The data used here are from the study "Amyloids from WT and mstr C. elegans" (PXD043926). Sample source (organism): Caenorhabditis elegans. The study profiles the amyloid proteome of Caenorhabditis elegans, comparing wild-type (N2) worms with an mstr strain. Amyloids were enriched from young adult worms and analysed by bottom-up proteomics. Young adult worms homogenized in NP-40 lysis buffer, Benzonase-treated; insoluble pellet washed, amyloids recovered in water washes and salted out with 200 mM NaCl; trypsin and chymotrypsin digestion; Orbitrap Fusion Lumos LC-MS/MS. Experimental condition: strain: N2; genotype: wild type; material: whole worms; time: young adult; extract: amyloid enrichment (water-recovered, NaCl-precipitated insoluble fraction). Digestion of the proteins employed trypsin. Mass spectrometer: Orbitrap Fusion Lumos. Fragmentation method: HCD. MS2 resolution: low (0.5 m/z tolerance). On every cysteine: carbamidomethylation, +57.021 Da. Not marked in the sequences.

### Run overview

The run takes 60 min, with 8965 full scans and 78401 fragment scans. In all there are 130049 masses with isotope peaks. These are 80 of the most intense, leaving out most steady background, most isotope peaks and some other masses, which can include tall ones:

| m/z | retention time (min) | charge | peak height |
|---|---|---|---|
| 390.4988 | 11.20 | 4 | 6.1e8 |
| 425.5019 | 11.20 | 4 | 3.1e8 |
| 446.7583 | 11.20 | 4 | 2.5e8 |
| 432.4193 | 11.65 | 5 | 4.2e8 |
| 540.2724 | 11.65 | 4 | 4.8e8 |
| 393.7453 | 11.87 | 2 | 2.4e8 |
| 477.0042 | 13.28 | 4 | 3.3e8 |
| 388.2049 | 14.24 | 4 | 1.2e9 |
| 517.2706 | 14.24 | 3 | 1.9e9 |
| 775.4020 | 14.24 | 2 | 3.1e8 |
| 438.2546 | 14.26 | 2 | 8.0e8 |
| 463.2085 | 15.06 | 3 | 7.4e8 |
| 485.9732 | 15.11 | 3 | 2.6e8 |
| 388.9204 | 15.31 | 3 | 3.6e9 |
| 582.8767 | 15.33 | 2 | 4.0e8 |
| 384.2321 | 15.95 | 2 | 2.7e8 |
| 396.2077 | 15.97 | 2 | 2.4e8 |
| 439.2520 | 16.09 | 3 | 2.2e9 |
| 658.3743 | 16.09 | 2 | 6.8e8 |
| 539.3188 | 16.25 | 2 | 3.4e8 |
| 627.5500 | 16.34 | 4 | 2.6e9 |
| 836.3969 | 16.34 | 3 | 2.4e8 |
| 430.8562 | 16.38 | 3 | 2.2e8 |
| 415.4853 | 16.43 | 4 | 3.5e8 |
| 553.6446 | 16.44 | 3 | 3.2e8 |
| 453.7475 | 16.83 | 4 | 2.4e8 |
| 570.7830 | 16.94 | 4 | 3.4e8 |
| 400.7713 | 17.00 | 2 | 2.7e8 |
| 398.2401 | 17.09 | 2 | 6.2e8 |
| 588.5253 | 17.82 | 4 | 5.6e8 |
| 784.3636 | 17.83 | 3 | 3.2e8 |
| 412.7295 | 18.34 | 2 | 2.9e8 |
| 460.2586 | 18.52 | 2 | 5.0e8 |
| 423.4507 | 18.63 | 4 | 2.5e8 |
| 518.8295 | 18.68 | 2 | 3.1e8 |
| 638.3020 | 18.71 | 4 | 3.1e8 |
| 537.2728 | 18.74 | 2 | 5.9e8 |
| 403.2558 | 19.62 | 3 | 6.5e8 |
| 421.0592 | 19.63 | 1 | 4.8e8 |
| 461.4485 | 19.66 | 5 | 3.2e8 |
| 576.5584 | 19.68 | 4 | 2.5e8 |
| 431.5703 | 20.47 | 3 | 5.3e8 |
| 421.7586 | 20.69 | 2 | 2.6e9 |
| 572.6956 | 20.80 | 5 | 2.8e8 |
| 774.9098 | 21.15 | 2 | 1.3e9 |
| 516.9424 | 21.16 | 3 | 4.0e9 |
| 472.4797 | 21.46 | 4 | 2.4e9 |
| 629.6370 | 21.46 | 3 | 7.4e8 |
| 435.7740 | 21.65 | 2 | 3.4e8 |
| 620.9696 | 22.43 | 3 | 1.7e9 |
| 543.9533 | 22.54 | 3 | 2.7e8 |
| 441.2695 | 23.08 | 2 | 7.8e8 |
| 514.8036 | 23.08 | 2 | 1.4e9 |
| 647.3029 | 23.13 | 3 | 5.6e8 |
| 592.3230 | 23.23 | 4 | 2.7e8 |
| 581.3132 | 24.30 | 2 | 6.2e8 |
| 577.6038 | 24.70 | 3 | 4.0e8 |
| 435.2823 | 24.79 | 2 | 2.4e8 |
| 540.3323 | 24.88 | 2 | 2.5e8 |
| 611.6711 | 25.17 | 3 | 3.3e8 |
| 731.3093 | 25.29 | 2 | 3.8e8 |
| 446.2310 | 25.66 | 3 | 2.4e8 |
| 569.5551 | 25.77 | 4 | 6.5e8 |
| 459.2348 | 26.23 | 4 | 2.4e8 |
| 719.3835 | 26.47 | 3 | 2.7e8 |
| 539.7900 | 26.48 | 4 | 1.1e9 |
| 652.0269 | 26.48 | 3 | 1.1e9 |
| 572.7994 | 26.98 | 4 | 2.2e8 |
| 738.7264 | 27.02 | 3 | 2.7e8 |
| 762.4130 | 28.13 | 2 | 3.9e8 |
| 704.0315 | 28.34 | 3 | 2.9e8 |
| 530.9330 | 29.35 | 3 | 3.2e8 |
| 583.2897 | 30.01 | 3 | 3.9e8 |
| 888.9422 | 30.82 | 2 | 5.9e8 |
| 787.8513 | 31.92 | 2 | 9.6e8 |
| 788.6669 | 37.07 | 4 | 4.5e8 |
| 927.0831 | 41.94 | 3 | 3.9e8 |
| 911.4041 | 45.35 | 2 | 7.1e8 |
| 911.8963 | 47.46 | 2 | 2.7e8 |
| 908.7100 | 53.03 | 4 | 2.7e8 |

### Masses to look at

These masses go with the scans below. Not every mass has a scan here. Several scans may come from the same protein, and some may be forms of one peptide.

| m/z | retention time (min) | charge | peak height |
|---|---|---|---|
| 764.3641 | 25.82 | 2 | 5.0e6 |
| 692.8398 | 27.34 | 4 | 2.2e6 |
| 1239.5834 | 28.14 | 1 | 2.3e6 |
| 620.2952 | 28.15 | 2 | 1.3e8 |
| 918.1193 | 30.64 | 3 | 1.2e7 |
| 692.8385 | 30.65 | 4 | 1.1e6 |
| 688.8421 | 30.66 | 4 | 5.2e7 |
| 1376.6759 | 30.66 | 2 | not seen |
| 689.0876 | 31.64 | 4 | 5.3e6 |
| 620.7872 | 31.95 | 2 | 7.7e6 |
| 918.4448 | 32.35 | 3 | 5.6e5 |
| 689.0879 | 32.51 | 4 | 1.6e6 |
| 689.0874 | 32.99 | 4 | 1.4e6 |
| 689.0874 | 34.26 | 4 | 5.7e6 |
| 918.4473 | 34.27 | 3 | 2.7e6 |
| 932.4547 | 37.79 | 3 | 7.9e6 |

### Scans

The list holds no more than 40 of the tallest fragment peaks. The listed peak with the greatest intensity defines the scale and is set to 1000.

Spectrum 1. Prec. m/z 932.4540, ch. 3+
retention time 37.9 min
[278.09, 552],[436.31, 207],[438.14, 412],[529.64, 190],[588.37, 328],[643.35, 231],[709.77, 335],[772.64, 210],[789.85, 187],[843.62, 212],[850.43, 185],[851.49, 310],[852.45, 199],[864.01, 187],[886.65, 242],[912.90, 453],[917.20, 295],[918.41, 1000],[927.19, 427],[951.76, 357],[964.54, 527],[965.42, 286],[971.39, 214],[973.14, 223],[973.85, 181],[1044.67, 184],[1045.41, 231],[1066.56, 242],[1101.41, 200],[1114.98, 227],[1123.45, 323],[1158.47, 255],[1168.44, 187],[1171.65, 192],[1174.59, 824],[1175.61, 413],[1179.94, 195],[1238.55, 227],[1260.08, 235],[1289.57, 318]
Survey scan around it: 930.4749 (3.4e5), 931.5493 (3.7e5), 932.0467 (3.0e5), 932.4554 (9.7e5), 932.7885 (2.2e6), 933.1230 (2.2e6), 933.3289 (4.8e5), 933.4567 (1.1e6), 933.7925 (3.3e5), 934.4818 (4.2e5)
Interpretation: unidentified

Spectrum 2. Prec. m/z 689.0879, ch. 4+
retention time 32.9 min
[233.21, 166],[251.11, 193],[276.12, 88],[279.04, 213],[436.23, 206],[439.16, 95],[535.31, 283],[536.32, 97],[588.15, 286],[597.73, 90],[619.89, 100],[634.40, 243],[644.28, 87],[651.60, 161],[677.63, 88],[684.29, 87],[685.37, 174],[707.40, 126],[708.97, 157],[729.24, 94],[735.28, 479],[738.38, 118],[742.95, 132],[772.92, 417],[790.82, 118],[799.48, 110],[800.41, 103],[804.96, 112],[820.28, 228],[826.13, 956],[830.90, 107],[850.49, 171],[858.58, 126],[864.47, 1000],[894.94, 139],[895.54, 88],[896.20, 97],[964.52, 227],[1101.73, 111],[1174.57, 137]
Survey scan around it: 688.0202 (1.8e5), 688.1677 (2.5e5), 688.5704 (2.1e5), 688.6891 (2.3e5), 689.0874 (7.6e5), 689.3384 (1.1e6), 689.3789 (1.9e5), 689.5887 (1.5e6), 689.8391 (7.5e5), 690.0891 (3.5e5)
Interpretation: YN[Deamidated]CLNWLEKNKDPLNDTVVSAMK
Estimated probability: 80%
Lower-ranked matches: YNCLNWLEKNKDPLN[Deamidated]DTVVSAMK [5%]; YNCLN[Deamidated]WLEKNKDPLNDTVVSAMK [5%]
The doubt is over which residue is modified.
Annotation, taking the likeliest candidate: 251.11 a2, 279.04 b2, 436.23 y4, 439.16 b3, 535.31 y5, 536.32 y5 iso1, 588.15 y11^2, 634.40 y6, 707.40 b17^3, 735.28 y7, 790.82 b12^2, 826.13 b21^3 or y21^3, 850.49 y8, 864.47 y22^3, 894.94 y16^2, 964.52 y9, 1101.73 y19^2, 1174.57 y11

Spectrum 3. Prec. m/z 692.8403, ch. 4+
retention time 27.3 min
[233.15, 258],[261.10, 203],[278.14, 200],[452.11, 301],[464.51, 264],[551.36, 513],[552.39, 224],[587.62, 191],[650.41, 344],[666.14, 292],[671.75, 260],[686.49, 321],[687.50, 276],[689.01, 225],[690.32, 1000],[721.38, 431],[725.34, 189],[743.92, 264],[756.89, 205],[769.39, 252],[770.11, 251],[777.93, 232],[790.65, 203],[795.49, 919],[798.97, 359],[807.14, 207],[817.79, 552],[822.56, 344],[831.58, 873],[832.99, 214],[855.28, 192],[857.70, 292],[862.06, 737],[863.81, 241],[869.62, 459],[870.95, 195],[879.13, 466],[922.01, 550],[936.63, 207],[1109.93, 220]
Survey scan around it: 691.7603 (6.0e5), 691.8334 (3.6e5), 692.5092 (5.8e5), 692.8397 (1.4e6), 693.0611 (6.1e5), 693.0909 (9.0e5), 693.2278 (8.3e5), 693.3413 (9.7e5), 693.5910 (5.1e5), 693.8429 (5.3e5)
Interpretation: YNCLNWLEKNKDPLNDTVVSAM[Oxidation]K
Estimated probability: 90%
Lower-ranked matches: nothing close
Annotation: 261.10 b2-17, 278.14 b2, 452.11 y4, 551.36 y5, 552.39 y5 iso1, 650.41 y6, 777.93 y20^3, 831.58 y21^3, 1109.93 y19^2 or b18^2

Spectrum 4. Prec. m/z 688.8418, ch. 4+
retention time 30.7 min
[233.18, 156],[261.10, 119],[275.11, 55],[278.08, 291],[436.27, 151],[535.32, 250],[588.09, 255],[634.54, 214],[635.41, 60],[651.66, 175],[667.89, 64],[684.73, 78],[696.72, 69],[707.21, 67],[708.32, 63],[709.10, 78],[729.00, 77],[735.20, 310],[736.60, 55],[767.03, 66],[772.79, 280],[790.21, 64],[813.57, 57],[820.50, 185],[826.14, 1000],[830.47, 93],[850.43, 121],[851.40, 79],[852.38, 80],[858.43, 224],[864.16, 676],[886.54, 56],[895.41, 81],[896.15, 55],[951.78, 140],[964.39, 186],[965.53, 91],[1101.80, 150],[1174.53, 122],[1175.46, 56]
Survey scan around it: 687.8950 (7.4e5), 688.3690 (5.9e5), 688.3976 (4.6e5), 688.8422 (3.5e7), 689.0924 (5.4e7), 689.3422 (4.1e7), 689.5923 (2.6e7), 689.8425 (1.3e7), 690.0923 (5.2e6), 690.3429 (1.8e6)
Against scan 3, the neutral mass is about 15.99 Da lighter. Shifted by that mass: scan 3's y4 to 436.27, y5 to 535.32, y6 to 634.54.
Interpretation: YNCLNWLEKNKDPLNDTVVSAMK
Estimated probability: 99%
Lower-ranked matches: nothing close
Annotation: 261.10 b2-17 or y2-17, 278.08 y2 or b2, 436.27 y4, 535.32 y5, 588.09 y11^2, 634.54 y6, 635.41 y6 iso1, 696.72 y18^3, 707.21 b17^3, 735.20 y7, 790.21 b12^2, 826.14 y21^3 or b21^3, 830.47 y15^2, 850.43 y8, 864.16 y22^3, 895.41 y16^2 or b14^2, 951.78 y17^2 or b15^2, 964.39 y9 or b7, 1101.80 y19^2, 1174.53 y11, 1175.46 y11 iso1

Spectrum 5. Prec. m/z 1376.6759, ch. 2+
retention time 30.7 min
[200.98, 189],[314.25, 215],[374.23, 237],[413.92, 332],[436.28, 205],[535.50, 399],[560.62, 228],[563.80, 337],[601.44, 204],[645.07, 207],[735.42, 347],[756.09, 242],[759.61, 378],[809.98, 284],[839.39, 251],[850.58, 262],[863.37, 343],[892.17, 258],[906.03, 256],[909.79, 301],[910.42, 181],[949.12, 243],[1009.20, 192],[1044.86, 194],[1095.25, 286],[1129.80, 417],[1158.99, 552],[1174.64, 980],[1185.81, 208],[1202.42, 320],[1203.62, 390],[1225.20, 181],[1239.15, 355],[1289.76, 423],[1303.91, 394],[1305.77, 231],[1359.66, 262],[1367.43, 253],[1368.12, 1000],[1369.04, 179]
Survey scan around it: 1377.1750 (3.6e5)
Same neutral mass as scan 4, at another charge and at about the same time. Shared peaks include scan 4's y4, y5, y7, y8 and y11.
Interpretation: YNCLNWLEKNKDPLNDTVVSAMK
Estimated probability: 90%
Lower-ranked matches: nothing close
Annotation: 436.28 y4, 535.50 y5, 735.42 y7, 850.58 y8, 1044.86 y18^2, 1174.64 y11, 1203.62 b9-18, 1289.76 y12, 1303.91 b22^2, 1368.12 parent-18^2

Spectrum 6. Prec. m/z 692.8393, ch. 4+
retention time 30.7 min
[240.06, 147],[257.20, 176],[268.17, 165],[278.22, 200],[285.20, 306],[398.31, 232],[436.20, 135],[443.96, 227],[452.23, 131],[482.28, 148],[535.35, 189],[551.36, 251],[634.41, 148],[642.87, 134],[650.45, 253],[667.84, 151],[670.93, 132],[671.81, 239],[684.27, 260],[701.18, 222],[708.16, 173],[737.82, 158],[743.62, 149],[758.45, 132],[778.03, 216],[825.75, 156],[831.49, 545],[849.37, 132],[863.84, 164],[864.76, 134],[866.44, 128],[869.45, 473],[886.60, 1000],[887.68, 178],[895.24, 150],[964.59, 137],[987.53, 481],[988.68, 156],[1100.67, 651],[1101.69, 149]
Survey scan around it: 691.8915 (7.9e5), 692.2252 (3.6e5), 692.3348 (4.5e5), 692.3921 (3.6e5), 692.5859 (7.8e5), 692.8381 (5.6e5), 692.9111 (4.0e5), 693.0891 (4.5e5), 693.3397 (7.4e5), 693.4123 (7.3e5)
Same precursor as scan 3, but 3 min later. The peaks in common include scan 3's b2, y4, y6, y20^3 and y21^3.
Interpretation: YNCLNWLEKNKDPLNDTVVSAM[Oxidation]K
Estimated probability: 95%
Lower-ranked matches: nothing close
Annotation: 278.22 b2, 452.23 y4, 551.36 y5 or b4, 650.45 y6, 778.03 y20^3, 831.49 y21^3, 866.44 y8, 869.45 y22^3, 895.24 b14^2, 964.59 b7, 1100.67 b18-18^2 or y19-18^2

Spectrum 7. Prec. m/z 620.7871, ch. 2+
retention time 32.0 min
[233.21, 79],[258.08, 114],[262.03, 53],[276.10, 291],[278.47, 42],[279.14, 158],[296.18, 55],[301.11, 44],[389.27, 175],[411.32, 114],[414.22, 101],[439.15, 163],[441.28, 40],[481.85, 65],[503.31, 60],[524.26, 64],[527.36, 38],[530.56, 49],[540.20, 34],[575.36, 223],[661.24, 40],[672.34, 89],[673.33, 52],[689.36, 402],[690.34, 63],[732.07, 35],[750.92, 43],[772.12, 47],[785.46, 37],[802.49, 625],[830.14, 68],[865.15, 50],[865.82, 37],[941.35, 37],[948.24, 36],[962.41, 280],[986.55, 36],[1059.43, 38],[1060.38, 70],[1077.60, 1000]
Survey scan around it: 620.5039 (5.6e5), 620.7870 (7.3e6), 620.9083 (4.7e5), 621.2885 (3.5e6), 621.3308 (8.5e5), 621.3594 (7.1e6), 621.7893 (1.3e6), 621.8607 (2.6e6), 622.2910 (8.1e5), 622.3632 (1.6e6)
Interpretation: YN[Deamidated]CLNWLEK
Estimated probability: 95%
Lower-ranked matches: nothing close
Annotation: 258.08 y2-18, 262.03 b2-17, 276.10 y2, 279.14 b2, 389.27 y3, 411.32 a3, 439.15 b3, 481.85 y7^2, 524.26 a4, 575.36 y4, 672.34 y5-17, 673.33 y5-17 iso1, 689.36 y5, 690.34 y5 iso1, 785.46 y6-17, 802.49 y6, 962.41 y7, 1059.43 y8-18, 1077.60 y8

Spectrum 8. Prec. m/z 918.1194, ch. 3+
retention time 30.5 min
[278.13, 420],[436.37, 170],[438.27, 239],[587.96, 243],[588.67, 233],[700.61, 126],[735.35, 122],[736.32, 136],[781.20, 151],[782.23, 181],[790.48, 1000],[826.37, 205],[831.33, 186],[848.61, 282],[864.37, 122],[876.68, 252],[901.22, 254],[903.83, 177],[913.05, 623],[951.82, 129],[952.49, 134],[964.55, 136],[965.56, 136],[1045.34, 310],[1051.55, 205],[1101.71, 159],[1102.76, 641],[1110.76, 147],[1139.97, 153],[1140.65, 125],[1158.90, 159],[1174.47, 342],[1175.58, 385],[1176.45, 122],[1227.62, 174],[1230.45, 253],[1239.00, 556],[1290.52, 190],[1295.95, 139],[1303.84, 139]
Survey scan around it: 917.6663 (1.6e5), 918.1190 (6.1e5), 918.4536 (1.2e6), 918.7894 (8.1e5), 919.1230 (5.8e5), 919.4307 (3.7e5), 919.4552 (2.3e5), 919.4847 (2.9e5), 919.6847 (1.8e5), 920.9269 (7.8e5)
Same neutral mass as scan 5, in a different charge state and at about the same time. Shared peaks include scan 5's b22^2, y4, y7 and y11.
Interpretation: YNCLNWLEKNKDPLNDTVVSAMK
Estimated probability: 90%
Lower-ranked matches: nothing close
Annotation: 278.13 y2 or b2, 436.37 y4, 438.27 b3, 587.96 y11^2, 700.61 y13-18^2, 735.35 y7, 951.82 y17^2 or b15^2, 964.55 y9 or b7, 1101.71 y19^2, 1174.47 y11, 1303.84 b22^2

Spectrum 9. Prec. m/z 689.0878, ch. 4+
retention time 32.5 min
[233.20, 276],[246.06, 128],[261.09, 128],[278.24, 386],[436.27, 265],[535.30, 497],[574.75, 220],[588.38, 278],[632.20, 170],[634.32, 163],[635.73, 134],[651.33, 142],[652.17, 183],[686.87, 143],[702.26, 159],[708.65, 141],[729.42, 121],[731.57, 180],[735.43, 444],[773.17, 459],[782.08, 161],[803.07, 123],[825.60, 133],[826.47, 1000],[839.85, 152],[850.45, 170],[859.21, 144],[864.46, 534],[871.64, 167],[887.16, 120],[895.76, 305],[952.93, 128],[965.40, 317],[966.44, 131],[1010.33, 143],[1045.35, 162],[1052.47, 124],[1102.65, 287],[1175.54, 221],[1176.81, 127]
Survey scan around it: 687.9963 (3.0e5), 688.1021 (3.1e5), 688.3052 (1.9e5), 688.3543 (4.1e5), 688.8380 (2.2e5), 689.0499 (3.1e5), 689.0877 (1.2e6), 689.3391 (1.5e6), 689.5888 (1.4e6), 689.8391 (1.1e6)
Compared with scan 4, this peptide measures about 0.98 Da heavier. The peaks in common include scan 4's y4, y5, y6, y7, y8, y11^2 and y22^3.
Interpretation: YNCLNWLEKNKDPLN[Deamidated]DTVVSAMK
Estimated probability: 75%
Lower-ranked matches: YN[Deamidated]CLNWLEKNKDPLNDTVVSAMK [10%]; YNCLN[Deamidated]WLEKNKDPLNDTVVSAMK [10%]
The doubt is over which residue is modified.
Annotation, taking the likeliest candidate: 261.09 b2-17 or y2-17, 278.24 y2, 436.27 y4, 535.30 y5, 588.38 y11^2, 634.32 y6, 735.43 y7, 773.17 y20^3, 826.47 y21^3 or b21^3, 850.45 y8, 864.46 y22^3, 895.76 y16^2, 952.93 b15^2, 965.40 y9, 966.44 y9 iso1, 1010.33 b16^2, 1045.35 y18^2, 1175.54 y11

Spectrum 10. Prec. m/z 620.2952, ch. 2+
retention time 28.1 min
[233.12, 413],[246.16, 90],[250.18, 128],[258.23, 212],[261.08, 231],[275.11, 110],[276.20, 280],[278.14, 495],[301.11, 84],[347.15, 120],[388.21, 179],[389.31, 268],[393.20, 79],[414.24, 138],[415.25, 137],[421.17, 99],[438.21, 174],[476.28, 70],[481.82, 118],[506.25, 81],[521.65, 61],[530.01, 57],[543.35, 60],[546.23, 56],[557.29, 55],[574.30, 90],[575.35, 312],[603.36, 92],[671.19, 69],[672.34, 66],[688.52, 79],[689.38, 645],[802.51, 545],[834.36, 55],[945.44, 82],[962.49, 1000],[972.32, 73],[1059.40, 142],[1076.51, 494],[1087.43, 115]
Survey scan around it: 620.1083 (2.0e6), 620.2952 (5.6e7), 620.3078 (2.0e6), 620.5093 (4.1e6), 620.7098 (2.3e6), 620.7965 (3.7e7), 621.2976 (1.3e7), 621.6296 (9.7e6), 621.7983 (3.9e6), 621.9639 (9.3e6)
Against scan 7, this peptide measures about 0.98 Da lighter. Recurring here: scan 7's y2, y3, y4, y5, y6, y7 and y7^2.
Interpretation: YNCLNWLEK
Estimated probability: 99%
Lower-ranked matches: nothing close
Annotation: 250.18 a2, 258.23 y2-18, 261.08 b2-17, 276.20 y2, 278.14 b2, 389.31 y3, 421.17 b3-17, 438.21 b3, 481.82 y7^2, 530.01 y8-18^2, 557.29 y4-18, 575.35 y4, 689.38 y5, 802.51 y6, 834.36 b6-17, 945.44 y7-17, 962.49 y7, 1076.51 y8

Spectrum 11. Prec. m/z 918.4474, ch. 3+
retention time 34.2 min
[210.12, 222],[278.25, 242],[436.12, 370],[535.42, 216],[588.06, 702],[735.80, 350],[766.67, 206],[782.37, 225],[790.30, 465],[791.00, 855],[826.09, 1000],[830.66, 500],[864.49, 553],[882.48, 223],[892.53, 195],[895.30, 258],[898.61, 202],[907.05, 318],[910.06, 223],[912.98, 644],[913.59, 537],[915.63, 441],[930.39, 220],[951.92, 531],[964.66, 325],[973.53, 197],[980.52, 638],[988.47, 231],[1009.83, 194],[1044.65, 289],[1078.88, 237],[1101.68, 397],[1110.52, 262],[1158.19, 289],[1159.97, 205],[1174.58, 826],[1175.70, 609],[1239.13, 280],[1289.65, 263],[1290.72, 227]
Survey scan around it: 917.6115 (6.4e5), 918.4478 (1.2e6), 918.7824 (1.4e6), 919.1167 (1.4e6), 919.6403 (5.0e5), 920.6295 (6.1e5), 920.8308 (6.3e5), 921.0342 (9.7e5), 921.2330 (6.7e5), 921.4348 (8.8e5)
Relative to scan 4, the neutral mass is about 0.98 Da heavier. Recurring here: that scan's b12^2, y4, y5, y11, y11^2, y15^2, y19^2 and y22^3.
Interpretation: YN[Deamidated]CLNWLEKNKDPLNDTVVSAMK
Estimated probability: 75%
Lower-ranked matches: YNCLNWLEKN[Deamidated]KDPLNDTVVSAMK [10%]; YNCLN[Deamidated]WLEKNKDPLNDTVVSAMK [5%]
The doubt is over which residue is modified.
Annotation, taking the likeliest candidate: 278.25 y2, 436.12 y4, 535.42 y5, 588.06 y11^2, 766.67 y14^2, 790.30 b12^2, 826.09 y21^3 or b21^3, 830.66 y15^2, 864.49 y22^3, 895.30 y16^2 or b14^2, 951.92 y17^2, 964.66 y9, 1009.83 b16^2, 1044.65 y18^2, 1101.68 y19^2, 1110.52 b18^2, 1158.19 y20^2, 1159.97 b19^2, 1174.58 y11, 1175.70 y11 iso1, 1289.65 y12, 1290.72 y12 iso1

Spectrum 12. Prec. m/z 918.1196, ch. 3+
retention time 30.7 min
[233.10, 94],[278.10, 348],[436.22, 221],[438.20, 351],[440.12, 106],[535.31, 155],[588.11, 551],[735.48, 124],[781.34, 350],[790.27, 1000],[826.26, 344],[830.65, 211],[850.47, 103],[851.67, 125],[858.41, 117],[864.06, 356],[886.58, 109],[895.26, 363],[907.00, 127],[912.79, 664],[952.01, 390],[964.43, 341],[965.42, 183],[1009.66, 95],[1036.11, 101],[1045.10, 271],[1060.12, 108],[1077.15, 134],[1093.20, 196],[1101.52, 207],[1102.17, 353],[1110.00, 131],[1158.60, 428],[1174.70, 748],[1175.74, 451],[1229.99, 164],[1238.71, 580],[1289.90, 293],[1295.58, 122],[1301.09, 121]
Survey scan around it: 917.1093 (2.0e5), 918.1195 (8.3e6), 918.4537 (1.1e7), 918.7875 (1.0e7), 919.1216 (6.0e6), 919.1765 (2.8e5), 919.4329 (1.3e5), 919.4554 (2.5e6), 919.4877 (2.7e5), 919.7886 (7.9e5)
The same neutral mass as scan 5, at another charge and at about the same time. The peaks in common include that scan's y4, y5, y7, y8 and y11.
Interpretation: YNCLNWLEKNKDPLNDTVVSAMK
Estimated probability: 99%
Lower-ranked matches: nothing close
Annotation: 278.10 y2 or b2, 436.22 y4, 438.20 b3, 535.31 y5, 588.11 y11^2, 735.48 y7, 790.27 b12^2, 830.65 y15^2, 850.47 y8, 864.06 y22^3, 895.26 y16^2 or b14^2, 964.43 y9 or b7, 1009.66 b16^2, 1060.12 b17^2, 1101.52 y19^2, 1110.00 b18^2, 1158.60 y20^2, 1174.70 y11, 1175.74 y11 iso1, 1295.58 y22^2 or b22-17^2

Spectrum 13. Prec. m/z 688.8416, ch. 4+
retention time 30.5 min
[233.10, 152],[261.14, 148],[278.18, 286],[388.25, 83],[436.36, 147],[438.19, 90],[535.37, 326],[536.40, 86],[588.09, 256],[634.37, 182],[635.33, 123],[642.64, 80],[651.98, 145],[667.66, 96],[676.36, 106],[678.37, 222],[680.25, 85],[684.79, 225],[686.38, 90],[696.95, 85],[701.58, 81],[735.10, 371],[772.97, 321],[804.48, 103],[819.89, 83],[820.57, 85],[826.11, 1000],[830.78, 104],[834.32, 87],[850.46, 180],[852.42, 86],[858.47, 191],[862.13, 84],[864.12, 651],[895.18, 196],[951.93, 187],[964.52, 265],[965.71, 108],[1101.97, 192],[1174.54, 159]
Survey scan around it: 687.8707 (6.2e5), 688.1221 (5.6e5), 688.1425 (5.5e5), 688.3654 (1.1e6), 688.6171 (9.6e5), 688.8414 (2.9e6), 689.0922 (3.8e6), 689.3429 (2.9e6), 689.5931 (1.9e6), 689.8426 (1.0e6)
Same neutral mass as scan 5, at another charge and at about the same time. Recurring here: that scan's y4, y5, y8 and y11.
Interpretation: YNCLNWLEKNKDPLNDTVVSAMK
Estimated probability: 99%
Lower-ranked matches: nothing close
Annotation: 261.14 b2-17 or y2-17, 278.18 y2 or b2, 436.36 y4, 438.19 b3, 535.37 y5, 536.40 y5 iso1, 588.09 y11^2, 634.37 y6, 696.95 y18^3, 735.10 y19^3, 826.11 y21^3 or b21^3, 830.78 y15^2, 834.32 b6-17, 850.46 y8, 864.12 y22^3, 895.18 y16^2 or b14^2, 951.93 b15^2 or y17^2, 964.52 y9, 965.71 y9 iso1, 1101.97 y19^2, 1174.54 y11

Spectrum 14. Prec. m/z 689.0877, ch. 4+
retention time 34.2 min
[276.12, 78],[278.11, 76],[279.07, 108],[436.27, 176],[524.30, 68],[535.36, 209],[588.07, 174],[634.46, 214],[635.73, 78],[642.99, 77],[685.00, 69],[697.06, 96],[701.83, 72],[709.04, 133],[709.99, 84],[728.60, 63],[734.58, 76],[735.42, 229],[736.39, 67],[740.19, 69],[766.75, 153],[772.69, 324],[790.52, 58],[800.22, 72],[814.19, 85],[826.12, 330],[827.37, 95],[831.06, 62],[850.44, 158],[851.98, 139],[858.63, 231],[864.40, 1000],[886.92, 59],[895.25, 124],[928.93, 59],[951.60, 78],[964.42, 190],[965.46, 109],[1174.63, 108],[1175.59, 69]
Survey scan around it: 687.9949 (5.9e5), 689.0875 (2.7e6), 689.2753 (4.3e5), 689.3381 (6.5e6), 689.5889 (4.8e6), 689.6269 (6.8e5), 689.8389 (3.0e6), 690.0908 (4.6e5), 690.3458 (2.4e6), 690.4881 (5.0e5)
Relative to scan 4, this peptide measures about 0.98 Da heavier. The peaks in common include that scan's y5, y6, y7, y8, y11, y11^2, y18^3 and y22^3.
Interpretation: YN[Deamidated]CLNWLEKNKDPLNDTVVSAMK
Estimated probability: 55%
Lower-ranked matches: YNCLNWLEKNKDPLN[Deamidated]DTVVSAMK [25%]; YNCLN[Deamidated]WLEKNKDPLNDTVVSAMK [15%]
The doubt is over which residue is modified.
Annotation, taking the likeliest candidate: 278.11 y2, 279.07 b2, 436.27 y4, 524.30 a4, 535.36 y5, 588.07 y11^2, 634.46 y6, 697.06 y18^3, 735.42 y7, 736.39 y7 iso1, 766.75 y14^2 or y20-18^3, 772.69 y20^3, 790.52 b12^2, 826.12 b21^3 or y21^3, 850.44 y8, 864.40 y22^3, 895.25 y16^2 or b14^2, 951.60 y17^2, 964.42 y9, 1174.63 y11, 1175.59 y11 iso1

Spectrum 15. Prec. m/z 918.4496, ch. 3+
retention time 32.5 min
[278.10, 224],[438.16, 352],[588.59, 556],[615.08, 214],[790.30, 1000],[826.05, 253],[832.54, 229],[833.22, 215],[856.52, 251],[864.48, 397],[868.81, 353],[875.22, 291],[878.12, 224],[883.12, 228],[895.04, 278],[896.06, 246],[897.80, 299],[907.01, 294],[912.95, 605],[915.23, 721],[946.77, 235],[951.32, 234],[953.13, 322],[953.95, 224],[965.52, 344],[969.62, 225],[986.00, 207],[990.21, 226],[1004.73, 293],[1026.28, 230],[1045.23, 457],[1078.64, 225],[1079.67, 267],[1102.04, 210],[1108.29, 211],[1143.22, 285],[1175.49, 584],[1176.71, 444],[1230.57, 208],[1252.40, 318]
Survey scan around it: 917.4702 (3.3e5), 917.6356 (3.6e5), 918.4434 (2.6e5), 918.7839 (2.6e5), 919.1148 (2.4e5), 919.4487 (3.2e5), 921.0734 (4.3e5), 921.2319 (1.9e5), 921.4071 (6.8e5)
Relative to scan 4, this peptide measures about 0.99 Da heavier. The peaks in common include that scan's b12^2, y11^2, y19^2 and y22^3.
Interpretation: YNCLNWLEKNKDPLN[Deamidated]DTVVSAMK
Estimated probability: 70%
Lower-ranked matches: nothing close
Annotation: 278.10 y2 or b2, 438.16 b3, 588.59 y11^2, 790.30 b12^2, 826.05 y21^3 or b21^3, 832.54 y8-18, 833.22 b6-18 or y8-17, 864.48 y22^3, 895.04 b14^2, 965.52 y9, 1045.23 y18^2, 1078.64 y10, 1102.04 y19^2, 1175.49 y11

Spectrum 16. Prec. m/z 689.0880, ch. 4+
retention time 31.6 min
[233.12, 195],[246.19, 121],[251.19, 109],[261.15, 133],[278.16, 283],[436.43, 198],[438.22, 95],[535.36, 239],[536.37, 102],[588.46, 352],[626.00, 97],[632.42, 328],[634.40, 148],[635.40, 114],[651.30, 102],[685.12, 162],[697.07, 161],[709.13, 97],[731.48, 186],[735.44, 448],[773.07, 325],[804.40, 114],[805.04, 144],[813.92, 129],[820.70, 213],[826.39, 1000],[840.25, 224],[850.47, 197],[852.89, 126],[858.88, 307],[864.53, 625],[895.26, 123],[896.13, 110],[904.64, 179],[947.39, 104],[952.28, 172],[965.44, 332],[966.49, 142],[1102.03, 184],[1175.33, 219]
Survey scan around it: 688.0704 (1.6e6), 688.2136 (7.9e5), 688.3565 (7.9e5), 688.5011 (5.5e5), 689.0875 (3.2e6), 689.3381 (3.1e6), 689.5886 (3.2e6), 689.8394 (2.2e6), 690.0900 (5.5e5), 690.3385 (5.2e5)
Against scan 4, the neutral mass is about 0.98 Da heavier. The peaks in common include that scan's y5, y6, y7, y8, y11^2, y18^3, y19^2 and y22^3.
Interpretation: YNCLNWLEKNKDPLN[Deamidated]DTVVSAMK
Estimated probability: 70%
Lower-ranked matches: YNCLN[Deamidated]WLEKNKDPLNDTVVSAMK [20%]
The doubt is over which residue is modified.
Annotation, taking the likeliest candidate: 261.15 b2-17 or y2-17, 278.16 y2 or b2, 438.22 b3, 535.36 y5, 536.37 y5 iso1, 588.46 y11^2, 634.40 y6, 697.07 y18^3, 735.44 y7, 773.07 y20^3, 826.39 y21^3 or b21^3, 850.47 y8, 864.53 y22^3, 895.26 b14^2 or y16^2, 947.39 b7-17 or y9-18, 952.28 y17^2 or b15^2, 965.44 y9, 966.49 y9 iso1, 1102.03 y19^2

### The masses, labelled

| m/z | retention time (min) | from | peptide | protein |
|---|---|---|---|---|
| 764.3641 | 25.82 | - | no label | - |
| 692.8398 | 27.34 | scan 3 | YNCLNWLEKNKDPLNDTVVSAM[Oxidation]K | unc-54 |
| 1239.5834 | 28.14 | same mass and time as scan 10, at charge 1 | YNCLNWLEK | unc-54 (or a close relative) |
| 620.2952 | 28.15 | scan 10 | YNCLNWLEK | unc-54 (or a close relative) |
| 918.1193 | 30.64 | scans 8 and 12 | YNCLNWLEKNKDPLNDTVVSAMK | unc-54 |
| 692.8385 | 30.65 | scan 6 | YNCLNWLEKNKDPLNDTVVSAM[Oxidation]K | unc-54 |
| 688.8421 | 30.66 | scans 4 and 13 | YNCLNWLEKNKDPLNDTVVSAMK | unc-54 |
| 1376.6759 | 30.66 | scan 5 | YNCLNWLEKNKDPLNDTVVSAMK | unc-54 |
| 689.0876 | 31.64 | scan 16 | YNCLNWLEKNKDPLN[Deamidated]DTVVSAMK (site uncertain) | unc-54 |
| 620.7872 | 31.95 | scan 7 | YN[Deamidated]CLNWLEK | unc-54 (or a close relative) |
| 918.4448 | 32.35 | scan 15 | YNCLNWLEKNKDPLN[Deamidated]DTVVSAMK (uncertain) | unc-54, if the peptide is right |
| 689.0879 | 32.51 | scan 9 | YNCLNWLEKNKDPLN[Deamidated]DTVVSAMK (site uncertain) | unc-54 |
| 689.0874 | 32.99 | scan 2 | YN[Deamidated]CLNWLEKNKDPLNDTVVSAMK (site uncertain) | unc-54 |
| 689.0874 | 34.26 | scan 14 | YN[Deamidated]CLNWLEKNKDPLNDTVVSAMK (site uncertain) | unc-54 |
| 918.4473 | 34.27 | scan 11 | YN[Deamidated]CLNWLEKNKDPLNDTVVSAMK (site uncertain) | unc-54 |
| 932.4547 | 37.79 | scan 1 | no label | - |

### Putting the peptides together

- Scans 2, 3, 4, 5, 6, 7, 8, 9, 10, 11, 12, 13, 14 and 16: 2 peptides of Myosin-4 (unc-54, P02566). These scans cover residues 588-610 of its 1963 residues. 1 of the peptides could also come from a close relative. Scan 15 may belong here too.